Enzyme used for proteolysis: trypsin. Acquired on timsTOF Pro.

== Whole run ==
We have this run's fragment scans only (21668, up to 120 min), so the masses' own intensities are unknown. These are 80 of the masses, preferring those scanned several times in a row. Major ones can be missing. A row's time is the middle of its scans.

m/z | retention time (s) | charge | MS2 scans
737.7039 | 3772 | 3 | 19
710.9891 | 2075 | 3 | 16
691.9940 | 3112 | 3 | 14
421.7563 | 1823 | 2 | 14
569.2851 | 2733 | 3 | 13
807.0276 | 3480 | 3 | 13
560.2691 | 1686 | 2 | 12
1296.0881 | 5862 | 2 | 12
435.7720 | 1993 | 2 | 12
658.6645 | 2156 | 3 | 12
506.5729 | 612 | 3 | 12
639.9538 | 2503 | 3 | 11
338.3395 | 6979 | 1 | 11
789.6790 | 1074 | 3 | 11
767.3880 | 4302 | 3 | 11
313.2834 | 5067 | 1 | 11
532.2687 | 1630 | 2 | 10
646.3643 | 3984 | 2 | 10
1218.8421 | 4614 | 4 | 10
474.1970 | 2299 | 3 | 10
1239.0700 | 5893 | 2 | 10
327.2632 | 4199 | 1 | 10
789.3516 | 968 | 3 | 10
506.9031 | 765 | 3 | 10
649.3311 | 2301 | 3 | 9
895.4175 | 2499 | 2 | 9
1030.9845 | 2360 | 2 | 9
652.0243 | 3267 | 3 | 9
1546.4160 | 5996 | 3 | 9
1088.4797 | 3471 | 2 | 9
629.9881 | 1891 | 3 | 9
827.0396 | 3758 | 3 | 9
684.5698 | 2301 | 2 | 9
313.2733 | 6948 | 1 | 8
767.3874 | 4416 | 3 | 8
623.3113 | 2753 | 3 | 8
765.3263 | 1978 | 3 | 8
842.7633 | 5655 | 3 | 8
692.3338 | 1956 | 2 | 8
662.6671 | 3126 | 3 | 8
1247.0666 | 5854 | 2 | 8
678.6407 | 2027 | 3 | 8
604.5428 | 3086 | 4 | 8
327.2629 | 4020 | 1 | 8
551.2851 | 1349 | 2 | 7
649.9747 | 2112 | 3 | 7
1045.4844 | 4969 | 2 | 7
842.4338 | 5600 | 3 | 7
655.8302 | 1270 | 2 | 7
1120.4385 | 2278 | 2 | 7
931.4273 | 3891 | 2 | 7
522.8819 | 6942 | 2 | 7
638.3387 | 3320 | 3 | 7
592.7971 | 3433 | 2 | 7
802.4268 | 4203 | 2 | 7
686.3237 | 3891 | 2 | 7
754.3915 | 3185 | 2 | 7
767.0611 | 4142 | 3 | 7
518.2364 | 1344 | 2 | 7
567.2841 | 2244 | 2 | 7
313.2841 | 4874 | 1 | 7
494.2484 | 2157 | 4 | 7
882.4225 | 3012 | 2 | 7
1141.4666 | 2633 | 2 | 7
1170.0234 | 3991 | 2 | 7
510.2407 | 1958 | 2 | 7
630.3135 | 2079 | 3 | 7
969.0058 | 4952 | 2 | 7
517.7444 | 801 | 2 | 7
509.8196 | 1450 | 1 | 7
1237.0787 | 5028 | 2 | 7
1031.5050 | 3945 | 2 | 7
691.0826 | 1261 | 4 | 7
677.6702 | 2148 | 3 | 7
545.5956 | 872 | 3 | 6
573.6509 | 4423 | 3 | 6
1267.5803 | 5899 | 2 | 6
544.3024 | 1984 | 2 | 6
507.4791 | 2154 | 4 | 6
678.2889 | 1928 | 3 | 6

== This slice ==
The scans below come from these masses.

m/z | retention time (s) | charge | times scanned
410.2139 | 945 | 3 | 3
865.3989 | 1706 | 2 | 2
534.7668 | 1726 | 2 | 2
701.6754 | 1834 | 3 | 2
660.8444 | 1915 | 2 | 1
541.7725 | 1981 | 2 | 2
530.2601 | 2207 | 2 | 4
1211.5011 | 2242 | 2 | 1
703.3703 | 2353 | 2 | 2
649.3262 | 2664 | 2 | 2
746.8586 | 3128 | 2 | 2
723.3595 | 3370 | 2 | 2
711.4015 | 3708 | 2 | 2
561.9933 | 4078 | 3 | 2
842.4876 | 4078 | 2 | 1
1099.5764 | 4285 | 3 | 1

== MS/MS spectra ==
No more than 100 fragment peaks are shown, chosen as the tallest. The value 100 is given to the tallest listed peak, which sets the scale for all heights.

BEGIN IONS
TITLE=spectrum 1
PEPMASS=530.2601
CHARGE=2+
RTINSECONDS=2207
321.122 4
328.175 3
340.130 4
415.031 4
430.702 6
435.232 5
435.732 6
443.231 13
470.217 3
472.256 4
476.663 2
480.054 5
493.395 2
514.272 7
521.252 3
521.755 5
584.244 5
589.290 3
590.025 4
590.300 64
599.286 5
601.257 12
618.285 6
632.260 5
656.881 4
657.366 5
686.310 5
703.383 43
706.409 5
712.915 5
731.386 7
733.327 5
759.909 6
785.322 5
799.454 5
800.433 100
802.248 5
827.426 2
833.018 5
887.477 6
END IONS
Match: DGSPIFNPGR (almost certain, 99%)
Peak assignments: 800.433 (y7) | 590.300 (y5) | 703.383 (y6) | 443.231 (y4) | 887.477 (y8) | 435.232 (y8-H2O^2) | 470.217 (b5) | 521.252 (precursor-H2O^2)

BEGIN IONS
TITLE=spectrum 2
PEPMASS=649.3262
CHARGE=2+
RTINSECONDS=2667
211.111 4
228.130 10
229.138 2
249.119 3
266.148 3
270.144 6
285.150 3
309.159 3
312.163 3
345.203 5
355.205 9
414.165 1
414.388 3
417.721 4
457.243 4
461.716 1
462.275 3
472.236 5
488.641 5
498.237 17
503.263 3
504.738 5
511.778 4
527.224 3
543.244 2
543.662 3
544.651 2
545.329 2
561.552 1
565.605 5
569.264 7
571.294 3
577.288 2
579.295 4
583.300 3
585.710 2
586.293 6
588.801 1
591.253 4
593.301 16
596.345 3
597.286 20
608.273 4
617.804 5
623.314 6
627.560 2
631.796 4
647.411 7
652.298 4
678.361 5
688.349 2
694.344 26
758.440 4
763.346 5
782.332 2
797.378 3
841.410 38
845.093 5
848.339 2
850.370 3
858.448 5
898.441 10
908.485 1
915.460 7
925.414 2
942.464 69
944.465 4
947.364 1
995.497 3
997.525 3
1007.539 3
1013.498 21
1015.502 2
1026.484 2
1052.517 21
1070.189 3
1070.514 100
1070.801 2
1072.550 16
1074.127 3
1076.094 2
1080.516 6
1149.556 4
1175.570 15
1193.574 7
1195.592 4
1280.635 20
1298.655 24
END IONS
Match: NLGATFTYGTPR (almost certain, 99%)
Peak assignments: 1070.514 (y10) | 942.464 (y8) | 841.410 (y7) | 694.344 (y6) | 1052.517 (y10-H2O) | 1013.498 (y9) | 593.301 (y5) | 228.130 (b2) | 355.205 (y3-H2O) | 586.293 (b6-H2O) | 457.243 (b5) | 211.111 (b2-NH3) | 583.300 (y11-H2O^2) | 995.497 (y9-H2O) | 285.150 (b3) | 1026.484 (b10)

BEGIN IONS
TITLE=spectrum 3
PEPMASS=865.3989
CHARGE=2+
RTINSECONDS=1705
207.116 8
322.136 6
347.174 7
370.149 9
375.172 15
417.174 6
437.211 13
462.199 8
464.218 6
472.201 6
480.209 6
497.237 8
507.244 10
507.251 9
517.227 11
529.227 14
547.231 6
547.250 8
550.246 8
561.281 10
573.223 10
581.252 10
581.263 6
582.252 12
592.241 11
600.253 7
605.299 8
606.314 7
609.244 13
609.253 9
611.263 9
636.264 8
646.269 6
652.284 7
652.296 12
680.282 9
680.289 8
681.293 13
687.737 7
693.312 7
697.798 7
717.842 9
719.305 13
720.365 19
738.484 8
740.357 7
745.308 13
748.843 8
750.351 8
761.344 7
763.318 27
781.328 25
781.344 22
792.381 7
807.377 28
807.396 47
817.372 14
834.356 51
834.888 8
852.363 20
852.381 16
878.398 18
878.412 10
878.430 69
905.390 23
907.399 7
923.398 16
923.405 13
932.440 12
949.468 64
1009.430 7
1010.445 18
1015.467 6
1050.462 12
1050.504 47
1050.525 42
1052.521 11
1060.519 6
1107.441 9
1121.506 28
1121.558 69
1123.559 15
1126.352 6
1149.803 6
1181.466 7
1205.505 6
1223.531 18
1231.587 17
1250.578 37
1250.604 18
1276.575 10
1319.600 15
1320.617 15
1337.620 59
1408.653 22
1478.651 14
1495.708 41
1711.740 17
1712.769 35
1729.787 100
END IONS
Match: AYSASEATAASNVASSSR (almost certain, 99%)
Peak assignments: 1121.558 (y12) | 878.430 (y9) | 949.468 (y10) | 1337.620 (y14) | 834.356 (b9-H2O) | 807.396 (y8) | 1050.525 (y11) | 1495.708 (y16) | 763.318 (b8-H2O) | 905.390 (b10-H2O) | 1408.653 (y15) | 781.344 (b8) | 720.365 (y7) | 1250.604 (y13) | 1223.531 (b13) | 1010.445 (b11) | 852.381 (b9) | 1320.617 (y14-NH3) | 1319.600 (y14-H2O) | 375.172 (b4-H2O) | 1478.651 (y16-NH3) | 923.405 (b10) | 932.440 (y10-NH3) | 652.296 (a7) | 1276.575 (b14-H2O) | 561.281 (y12^2) | 609.253 (b6) | 507.251 (y5) | 1107.441 (b12-NH3) | 462.199 (b5-H2O) | 680.289 (b7) | 207.116 (a2) | 606.314 (y6) | 322.136 (b3) | 480.209 (b5)

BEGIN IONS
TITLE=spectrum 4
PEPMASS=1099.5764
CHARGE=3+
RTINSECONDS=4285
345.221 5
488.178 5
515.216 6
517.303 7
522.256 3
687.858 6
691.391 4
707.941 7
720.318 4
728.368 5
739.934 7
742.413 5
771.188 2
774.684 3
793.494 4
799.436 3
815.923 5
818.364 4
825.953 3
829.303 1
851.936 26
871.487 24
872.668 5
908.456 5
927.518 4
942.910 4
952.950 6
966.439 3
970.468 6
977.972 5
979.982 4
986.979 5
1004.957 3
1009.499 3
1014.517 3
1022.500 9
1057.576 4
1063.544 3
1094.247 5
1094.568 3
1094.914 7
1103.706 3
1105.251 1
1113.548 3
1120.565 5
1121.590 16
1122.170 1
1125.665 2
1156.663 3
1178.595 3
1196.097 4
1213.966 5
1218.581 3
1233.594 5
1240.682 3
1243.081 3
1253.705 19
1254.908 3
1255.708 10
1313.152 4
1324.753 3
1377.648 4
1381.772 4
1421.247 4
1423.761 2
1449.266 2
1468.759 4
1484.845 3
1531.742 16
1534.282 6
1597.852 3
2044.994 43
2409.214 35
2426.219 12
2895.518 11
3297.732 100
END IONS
Match: AIAM[Oxidation]GQTEGLSRGLEVANTGAPVSVPVGTATLGR (highly likely, 90%)
Peak assignments: 2409.214 (b25-NH3) | 871.487 (y9) | 1253.705 (y13) | 2426.219 (b25) | 1022.500 (b21^2) | 517.303 (y5) | 970.468 (b10-H2O) | 986.979 (b20^2) | 1120.565 (b23^2) | 977.972 (b20-H2O^2) | 345.221 (y3) | 1381.772 (y15) | 818.364 (b8) | 691.391 (y15^2) | 1057.576 (y11) | 1324.753 (y14) | 1156.663 (y12) | 1014.517 (y31^3) | 825.953 (y18-NH3^2)

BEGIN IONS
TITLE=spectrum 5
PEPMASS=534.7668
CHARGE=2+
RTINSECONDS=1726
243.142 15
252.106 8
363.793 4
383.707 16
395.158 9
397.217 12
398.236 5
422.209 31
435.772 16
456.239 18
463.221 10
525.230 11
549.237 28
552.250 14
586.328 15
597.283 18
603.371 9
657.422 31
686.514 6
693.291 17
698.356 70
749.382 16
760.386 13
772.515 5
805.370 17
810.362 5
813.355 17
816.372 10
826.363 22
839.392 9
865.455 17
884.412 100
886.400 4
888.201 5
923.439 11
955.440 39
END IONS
Match: no peptide assigned

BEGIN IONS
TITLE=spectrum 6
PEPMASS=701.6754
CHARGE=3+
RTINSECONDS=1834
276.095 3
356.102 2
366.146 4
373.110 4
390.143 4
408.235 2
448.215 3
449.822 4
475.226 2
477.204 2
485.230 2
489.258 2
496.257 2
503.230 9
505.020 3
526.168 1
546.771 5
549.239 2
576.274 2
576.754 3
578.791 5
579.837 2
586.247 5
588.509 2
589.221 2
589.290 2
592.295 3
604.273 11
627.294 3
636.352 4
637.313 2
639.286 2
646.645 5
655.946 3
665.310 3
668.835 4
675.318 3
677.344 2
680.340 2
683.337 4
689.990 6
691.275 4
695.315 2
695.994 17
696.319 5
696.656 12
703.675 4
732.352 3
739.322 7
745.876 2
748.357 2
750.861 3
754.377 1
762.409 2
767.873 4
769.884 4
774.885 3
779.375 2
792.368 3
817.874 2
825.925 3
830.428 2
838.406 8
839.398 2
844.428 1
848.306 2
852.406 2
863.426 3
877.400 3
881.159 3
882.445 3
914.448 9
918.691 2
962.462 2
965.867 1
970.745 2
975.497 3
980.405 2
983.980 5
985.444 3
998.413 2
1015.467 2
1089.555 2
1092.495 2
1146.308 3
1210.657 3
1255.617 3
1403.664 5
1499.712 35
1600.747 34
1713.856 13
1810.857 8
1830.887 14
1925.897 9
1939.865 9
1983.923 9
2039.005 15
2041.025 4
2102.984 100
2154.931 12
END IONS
Match: M[Oxidation]QNLTPEGQHLVTTM[Oxidation]SQR (highly likely, 90%)
Peak assignments: 2102.984 (precursor) | 1499.712 (y13) | 1600.747 (y14) | 695.994 (precursor-NH3^3) | 1713.856 (y15) | 604.273 (b5) | 503.230 (b4) | 914.448 (y16^2) | 1810.857 (y16-NH3) | 838.406 (y7) | 390.143 (b3) | 774.885 (b14-H2O^2) | 576.754 (b10^2) | 882.445 (y16-CH4SO^2) | 792.368 (y14-NH3^2) | 1255.617 (y11-H2O) | 1015.467 (b9) | 576.274 (a5) | 549.239 (internal PEGQH) | 998.413 (b9-NH3) | 637.313 (y11^2)

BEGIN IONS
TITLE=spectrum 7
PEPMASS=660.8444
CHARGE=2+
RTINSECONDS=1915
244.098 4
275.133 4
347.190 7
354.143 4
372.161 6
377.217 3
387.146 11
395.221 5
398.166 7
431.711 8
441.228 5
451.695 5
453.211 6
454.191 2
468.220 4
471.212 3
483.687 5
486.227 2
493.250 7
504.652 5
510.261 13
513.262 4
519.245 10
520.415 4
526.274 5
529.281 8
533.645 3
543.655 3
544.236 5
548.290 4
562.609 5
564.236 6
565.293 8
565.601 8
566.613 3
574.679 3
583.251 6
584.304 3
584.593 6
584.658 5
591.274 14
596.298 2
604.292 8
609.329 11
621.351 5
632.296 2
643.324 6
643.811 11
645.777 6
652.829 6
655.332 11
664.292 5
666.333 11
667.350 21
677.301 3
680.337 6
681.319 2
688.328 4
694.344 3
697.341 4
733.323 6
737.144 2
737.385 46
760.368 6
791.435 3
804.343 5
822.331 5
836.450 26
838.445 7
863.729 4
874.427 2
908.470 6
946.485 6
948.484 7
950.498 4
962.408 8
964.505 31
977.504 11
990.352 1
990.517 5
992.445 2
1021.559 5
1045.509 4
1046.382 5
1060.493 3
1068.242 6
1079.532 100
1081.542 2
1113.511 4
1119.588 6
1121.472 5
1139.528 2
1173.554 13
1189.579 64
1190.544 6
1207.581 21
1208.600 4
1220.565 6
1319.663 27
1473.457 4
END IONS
Match: IQDQVAGVYAEK (almost certain, 99%)
Peak assignments: 1079.532 (y10) | 1189.579 (y11-H2O) | 737.385 (y7) | 964.505 (y9) | 836.450 (y8) | 1207.581 (y11) | 510.261 (y4) | 655.332 (b6) | 609.329 (y5) | 666.333 (y6) | 604.292 (y11^2) | 347.190 (y3) | 946.485 (y9-H2O) | 694.344 (b7-H2O) | 584.304 (b5)

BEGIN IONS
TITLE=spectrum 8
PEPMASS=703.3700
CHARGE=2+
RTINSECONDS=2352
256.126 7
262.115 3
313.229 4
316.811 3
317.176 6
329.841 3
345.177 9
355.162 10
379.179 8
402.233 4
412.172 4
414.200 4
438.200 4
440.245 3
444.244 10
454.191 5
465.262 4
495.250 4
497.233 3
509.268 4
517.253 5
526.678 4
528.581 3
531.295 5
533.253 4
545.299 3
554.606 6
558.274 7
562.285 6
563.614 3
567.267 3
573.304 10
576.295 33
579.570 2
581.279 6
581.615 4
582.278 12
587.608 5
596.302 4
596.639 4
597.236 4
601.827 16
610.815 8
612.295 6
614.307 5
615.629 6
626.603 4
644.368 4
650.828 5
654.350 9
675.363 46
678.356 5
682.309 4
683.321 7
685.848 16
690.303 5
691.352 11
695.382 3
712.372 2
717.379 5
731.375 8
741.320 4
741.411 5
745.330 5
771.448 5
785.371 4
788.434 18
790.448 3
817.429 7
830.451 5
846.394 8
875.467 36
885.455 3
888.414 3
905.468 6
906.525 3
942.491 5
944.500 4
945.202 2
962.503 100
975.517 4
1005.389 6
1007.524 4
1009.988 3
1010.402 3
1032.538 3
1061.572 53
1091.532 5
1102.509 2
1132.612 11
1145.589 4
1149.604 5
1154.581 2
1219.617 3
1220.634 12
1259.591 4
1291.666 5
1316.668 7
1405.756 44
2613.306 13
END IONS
Match: unknown

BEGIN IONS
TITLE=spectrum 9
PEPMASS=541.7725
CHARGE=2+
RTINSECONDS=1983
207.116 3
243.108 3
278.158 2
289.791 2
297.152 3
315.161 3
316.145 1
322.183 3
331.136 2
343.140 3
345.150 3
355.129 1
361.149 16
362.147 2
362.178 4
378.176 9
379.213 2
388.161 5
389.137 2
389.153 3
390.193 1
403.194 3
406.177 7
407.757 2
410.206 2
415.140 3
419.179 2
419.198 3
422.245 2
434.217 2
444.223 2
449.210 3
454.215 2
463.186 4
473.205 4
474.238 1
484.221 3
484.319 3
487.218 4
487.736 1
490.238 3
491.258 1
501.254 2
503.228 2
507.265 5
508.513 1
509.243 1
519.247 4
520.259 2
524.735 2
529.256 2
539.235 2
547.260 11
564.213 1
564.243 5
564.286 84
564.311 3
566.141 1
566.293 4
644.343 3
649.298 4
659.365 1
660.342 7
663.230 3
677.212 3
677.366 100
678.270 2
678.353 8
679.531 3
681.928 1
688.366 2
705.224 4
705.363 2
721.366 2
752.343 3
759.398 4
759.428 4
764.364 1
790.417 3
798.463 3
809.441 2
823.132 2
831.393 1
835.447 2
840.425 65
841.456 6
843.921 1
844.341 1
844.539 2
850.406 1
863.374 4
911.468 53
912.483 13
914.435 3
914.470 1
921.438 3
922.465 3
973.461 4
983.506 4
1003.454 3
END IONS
Match: GNAYLGQGFR (almost certain, 99%)
Peak assignments: 677.366 (y6) | 564.286 (y5) | 840.425 (y7) | 911.468 (y8) | 547.260 (y5-NH3) | 378.176 (a4) | 406.177 (b4) | 660.342 (y6-NH3) | 388.161 (b4-H2O) | 507.265 (y4) | 362.178 (y3-NH3) | 519.247 (b5) | 490.238 (y4-NH3) | 243.108 (b3) | 322.183 (y2) | 389.153 (b4-NH3) | 379.213 (y3) | 501.254 (b5-H2O) | 491.258 (a5)

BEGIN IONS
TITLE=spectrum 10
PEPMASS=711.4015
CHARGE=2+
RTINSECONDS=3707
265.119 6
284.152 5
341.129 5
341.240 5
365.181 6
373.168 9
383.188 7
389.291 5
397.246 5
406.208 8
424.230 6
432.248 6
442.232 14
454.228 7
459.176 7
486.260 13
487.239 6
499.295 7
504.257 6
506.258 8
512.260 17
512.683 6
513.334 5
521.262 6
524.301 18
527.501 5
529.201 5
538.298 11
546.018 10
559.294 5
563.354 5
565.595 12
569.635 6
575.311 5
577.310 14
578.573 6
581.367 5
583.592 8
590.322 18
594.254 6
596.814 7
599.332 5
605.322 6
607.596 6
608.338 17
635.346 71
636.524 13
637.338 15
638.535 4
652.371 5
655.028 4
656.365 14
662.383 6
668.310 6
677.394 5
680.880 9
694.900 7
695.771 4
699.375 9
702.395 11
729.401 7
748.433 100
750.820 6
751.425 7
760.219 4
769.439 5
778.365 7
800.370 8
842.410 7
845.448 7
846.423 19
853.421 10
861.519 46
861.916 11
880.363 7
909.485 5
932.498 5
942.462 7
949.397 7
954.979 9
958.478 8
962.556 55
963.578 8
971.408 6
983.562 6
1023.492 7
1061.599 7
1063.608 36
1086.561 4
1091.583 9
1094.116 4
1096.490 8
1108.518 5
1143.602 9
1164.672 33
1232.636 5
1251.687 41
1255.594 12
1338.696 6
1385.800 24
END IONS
Match: AVSTTTILPSYIR (almost certain, 99%)
Peak assignments: 748.433 (y6) | 635.346 (y5) | 962.556 (y8) | 861.519 (y7) | 1251.687 (y11) | 1063.608 (y9) | 1164.672 (y10) | 442.232 (b5-H2O) | 656.365 (b7-H2O) | 538.298 (y4) | 702.395 (precursor-H2O^2) | 521.262 (y4-NH3) | 769.439 (b8-H2O)

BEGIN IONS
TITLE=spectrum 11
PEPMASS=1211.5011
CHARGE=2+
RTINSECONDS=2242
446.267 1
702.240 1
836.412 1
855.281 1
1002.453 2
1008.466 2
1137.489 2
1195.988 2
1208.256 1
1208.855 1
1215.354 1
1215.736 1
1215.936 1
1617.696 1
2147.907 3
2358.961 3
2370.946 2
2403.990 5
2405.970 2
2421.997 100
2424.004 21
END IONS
Match: unidentified

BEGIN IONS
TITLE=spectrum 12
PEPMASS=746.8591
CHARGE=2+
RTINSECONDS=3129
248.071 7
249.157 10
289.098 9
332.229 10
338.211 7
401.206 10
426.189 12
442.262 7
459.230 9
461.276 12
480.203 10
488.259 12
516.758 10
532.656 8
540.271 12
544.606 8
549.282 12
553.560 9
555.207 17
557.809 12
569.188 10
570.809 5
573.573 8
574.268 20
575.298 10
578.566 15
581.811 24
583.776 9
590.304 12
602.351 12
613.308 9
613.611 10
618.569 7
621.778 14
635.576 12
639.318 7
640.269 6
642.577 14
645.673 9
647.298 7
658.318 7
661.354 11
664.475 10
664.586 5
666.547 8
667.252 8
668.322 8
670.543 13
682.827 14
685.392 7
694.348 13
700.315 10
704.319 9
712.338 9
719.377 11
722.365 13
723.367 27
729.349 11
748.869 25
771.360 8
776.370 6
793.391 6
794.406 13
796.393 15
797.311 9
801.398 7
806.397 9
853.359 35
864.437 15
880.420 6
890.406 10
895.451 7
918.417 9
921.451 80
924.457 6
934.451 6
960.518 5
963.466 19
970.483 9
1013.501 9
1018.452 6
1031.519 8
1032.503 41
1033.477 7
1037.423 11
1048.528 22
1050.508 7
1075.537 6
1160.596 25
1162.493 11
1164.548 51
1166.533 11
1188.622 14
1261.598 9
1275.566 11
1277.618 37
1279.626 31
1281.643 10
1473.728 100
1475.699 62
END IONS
Match: SQLDQGAAFDELAK (almost certain, 99%)
Peak assignments: 921.451 (y9) | 1164.548 (y11) | 1032.503 (y10-NH3) | 1277.618 (y12) | 574.268 (y11-NH3^2) | 864.437 (y8) | 694.348 (y13-H2O^2) | 722.365 (y6) | 426.189 (b4-H2O) | 1162.493 (b11) | 1275.566 (b12) | 516.758 (y10-NH3^2) | 700.315 (b7) | 575.298 (y5) | 918.417 (b9) | 1031.519 (y10-H2O) | 771.360 (b8) | 1033.477 (b10) | 639.318 (y12^2) | 442.262 (y4-H2O) | 776.370 (y7-NH3) | 793.391 (y7)

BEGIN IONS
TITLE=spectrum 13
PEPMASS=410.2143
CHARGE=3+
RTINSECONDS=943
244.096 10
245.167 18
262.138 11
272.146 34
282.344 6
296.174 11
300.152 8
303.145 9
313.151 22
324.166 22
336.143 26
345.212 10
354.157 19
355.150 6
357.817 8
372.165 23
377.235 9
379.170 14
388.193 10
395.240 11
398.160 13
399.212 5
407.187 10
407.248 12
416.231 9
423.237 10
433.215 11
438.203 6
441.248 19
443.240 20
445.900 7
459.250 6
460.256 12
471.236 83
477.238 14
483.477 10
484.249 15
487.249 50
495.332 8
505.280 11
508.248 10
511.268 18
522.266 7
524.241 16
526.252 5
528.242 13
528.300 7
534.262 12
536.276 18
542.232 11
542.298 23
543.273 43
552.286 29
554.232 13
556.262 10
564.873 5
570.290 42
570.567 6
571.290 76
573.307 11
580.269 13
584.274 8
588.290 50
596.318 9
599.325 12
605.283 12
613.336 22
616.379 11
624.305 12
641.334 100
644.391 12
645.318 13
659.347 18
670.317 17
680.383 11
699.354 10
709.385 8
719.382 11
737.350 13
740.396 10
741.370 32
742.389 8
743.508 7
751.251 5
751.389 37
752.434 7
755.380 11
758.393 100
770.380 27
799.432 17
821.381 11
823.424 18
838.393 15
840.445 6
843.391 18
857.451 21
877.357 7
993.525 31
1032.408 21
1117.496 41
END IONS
Match: FSHVVAENTPK (almost certain, 99%)
Peak assignments: 641.334 (b6) | 758.393 (y7) | 471.236 (b4) | 588.290 (y5) | 570.290 (y5-H2O) | 741.370 (y7-NH3) | 552.286 (b5-H2O) | 770.380 (b7) | 372.165 (b3) | 324.166 (internal SHV) | 313.151 (internal NTP) | 443.240 (a4) | 354.157 (b3-H2O) | 441.248 (y4-H2O) | 659.347 (y6) | 345.212 (y3) | 740.396 (y7-H2O) | 742.389 (a7) | 300.152 (internal VAE) | 840.445 (y8-NH3) | 459.250 (y4)

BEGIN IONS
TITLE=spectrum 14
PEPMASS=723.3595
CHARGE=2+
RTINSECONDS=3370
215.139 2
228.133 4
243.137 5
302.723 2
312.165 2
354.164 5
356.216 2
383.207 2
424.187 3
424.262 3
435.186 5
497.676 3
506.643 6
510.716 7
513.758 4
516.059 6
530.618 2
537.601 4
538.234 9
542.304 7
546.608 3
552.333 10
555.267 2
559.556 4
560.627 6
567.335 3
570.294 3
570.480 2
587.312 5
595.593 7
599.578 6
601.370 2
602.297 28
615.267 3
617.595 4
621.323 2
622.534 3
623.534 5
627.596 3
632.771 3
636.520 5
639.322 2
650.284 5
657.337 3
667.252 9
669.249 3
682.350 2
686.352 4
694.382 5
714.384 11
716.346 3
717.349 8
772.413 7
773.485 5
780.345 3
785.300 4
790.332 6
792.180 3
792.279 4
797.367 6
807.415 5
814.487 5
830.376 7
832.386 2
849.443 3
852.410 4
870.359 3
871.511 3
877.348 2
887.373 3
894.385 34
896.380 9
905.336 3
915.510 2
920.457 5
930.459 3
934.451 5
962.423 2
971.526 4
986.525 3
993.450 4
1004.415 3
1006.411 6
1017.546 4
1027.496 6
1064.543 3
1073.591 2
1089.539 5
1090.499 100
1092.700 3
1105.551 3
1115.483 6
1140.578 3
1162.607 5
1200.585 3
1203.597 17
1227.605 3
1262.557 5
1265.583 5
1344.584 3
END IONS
Match: EILPVNIEDEM[Oxidation]K (almost certain, 99%)
Peak assignments: 1090.499 (y9) | 894.385 (y7) | 602.297 (y10^2) | 1203.597 (y10) | 552.333 (b5) | 667.252 (y5) | 243.137 (b2) | 993.450 (y8) | 780.345 (y6) | 716.346 (y6-CH4SO) | 570.294 (y10-CH4SO^2) | 356.216 (b3) | 215.139 (a2) | 877.348 (y7-NH3)

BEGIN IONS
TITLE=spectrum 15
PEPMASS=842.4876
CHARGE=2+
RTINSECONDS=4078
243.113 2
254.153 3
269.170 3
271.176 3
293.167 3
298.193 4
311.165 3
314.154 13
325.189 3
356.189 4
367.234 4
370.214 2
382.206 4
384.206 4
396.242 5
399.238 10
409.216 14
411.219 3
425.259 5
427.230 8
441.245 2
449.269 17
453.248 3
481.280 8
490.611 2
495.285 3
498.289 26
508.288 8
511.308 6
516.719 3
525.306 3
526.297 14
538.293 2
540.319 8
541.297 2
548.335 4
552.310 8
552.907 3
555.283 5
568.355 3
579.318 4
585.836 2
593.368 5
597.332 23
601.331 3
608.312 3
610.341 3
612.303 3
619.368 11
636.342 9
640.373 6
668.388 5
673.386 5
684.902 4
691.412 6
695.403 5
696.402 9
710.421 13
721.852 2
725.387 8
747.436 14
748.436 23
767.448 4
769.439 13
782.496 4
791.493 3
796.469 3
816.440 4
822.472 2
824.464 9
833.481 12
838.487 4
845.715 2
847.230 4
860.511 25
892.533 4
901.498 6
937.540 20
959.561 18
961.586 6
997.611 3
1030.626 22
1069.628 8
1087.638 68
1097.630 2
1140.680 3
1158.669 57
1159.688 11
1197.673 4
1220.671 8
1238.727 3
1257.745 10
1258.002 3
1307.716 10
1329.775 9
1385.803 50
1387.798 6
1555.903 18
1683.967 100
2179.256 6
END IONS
Match: GAGIGAVAGAVLGAAVSSKK (almost certain, 99%)
Peak assignments: 1683.967 (precursor) | 1087.638 (y12) | 1158.669 (y13) | 1385.803 (y16) | 860.511 (y9) | 597.332 (b8) | 1030.626 (y11) | 937.540 (b12) | 1555.903 (y18) | 449.269 (y4) | 409.216 (b6-H2O) | 526.297 (b7) | 747.436 (y8) | 769.439 (b19^2) | 833.481 (precursor-H2O^2) | 619.368 (y6) | 1257.745 (y14) | 824.464 (b11) | 636.342 (b9-H2O) | 427.230 (b6) | 508.288 (b7-H2O) | 1069.628 (y12-H2O) | 725.387 (b10) | 673.386 (y7-NH3) | 548.335 (y5) | 356.189 (b5) | 579.318 (b8-H2O) | 684.902 (y16-NH3^2) | 1140.680 (y13-H2O)

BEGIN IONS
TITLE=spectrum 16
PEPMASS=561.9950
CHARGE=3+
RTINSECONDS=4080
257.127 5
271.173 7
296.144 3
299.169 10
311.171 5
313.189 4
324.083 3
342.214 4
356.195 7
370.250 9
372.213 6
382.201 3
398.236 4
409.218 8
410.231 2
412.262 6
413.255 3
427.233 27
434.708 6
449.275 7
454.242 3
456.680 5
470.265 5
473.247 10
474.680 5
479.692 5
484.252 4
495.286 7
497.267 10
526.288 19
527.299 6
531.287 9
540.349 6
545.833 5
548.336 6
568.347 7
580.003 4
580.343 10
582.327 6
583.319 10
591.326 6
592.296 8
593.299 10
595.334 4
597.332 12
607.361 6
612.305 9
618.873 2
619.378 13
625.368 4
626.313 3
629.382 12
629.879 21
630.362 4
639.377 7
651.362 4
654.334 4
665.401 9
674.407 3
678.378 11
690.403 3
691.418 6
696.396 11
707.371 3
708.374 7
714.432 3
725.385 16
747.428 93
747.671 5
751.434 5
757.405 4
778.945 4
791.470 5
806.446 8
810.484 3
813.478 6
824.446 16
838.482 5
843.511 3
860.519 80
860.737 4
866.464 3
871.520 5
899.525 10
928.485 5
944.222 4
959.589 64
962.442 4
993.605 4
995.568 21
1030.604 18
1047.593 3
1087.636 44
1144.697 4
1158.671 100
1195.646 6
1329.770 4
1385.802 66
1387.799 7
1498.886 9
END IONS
Same neutral mass as scan 15, in a different charge state and at about the same time. The peaks in common include scan 15's y5, y6, y8, y9, y11, y12, y13 and y16.
Match: GAGIGAVAGAVLGAAVSSKK (almost certain, 99%)
Peak assignments: 1158.671 (y13) | 747.428 (y8) | 860.519 (y9) | 1385.802 (y16) | 959.589 (y10) | 1087.636 (y12) | 427.233 (b6) | 526.288 (b7) | 1030.604 (y11) | 725.385 (b10) | 824.446 (b11) | 619.378 (y6) | 597.332 (b8) | 629.382 (y14^2) | 299.169 (b4) | 1498.886 (y17) | 806.446 (b11-H2O) | 409.218 (b6-H2O) | 271.173 (a4) | 356.195 (b5) | 449.275 (y4) | 548.336 (y5) | 707.371 (b10-H2O) | 1047.593 (b14-H2O) | 690.403 (y7)

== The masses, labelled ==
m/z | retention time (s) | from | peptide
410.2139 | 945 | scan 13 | FSHVVAENTPK
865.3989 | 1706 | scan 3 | AYSASEATAASNVASSSR
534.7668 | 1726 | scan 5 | unknown
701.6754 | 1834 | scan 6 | M[Oxidation]QNLTPEGQHLVTTM[Oxidation]SQR
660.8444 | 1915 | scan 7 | IQDQVAGVYAEK
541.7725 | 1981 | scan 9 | GNAYLGQGFR
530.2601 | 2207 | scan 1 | DGSPIFNPGR
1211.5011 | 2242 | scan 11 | unknown
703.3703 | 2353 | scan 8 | unknown
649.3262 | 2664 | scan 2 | NLGATFTYGTPR
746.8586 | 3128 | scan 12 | SQLDQGAAFDELAK
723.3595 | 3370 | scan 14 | EILPVNIEDEM[Oxidation]K
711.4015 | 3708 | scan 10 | AVSTTTILPSYIR
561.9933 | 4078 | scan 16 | GAGIGAVAGAVLGAAVSSKK
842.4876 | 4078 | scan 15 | GAGIGAVAGAVLGAAVSSKK
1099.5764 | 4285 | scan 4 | AIAM[Oxidation]GQTEGLSRGLEVANTGAPVSVPVGTATLGR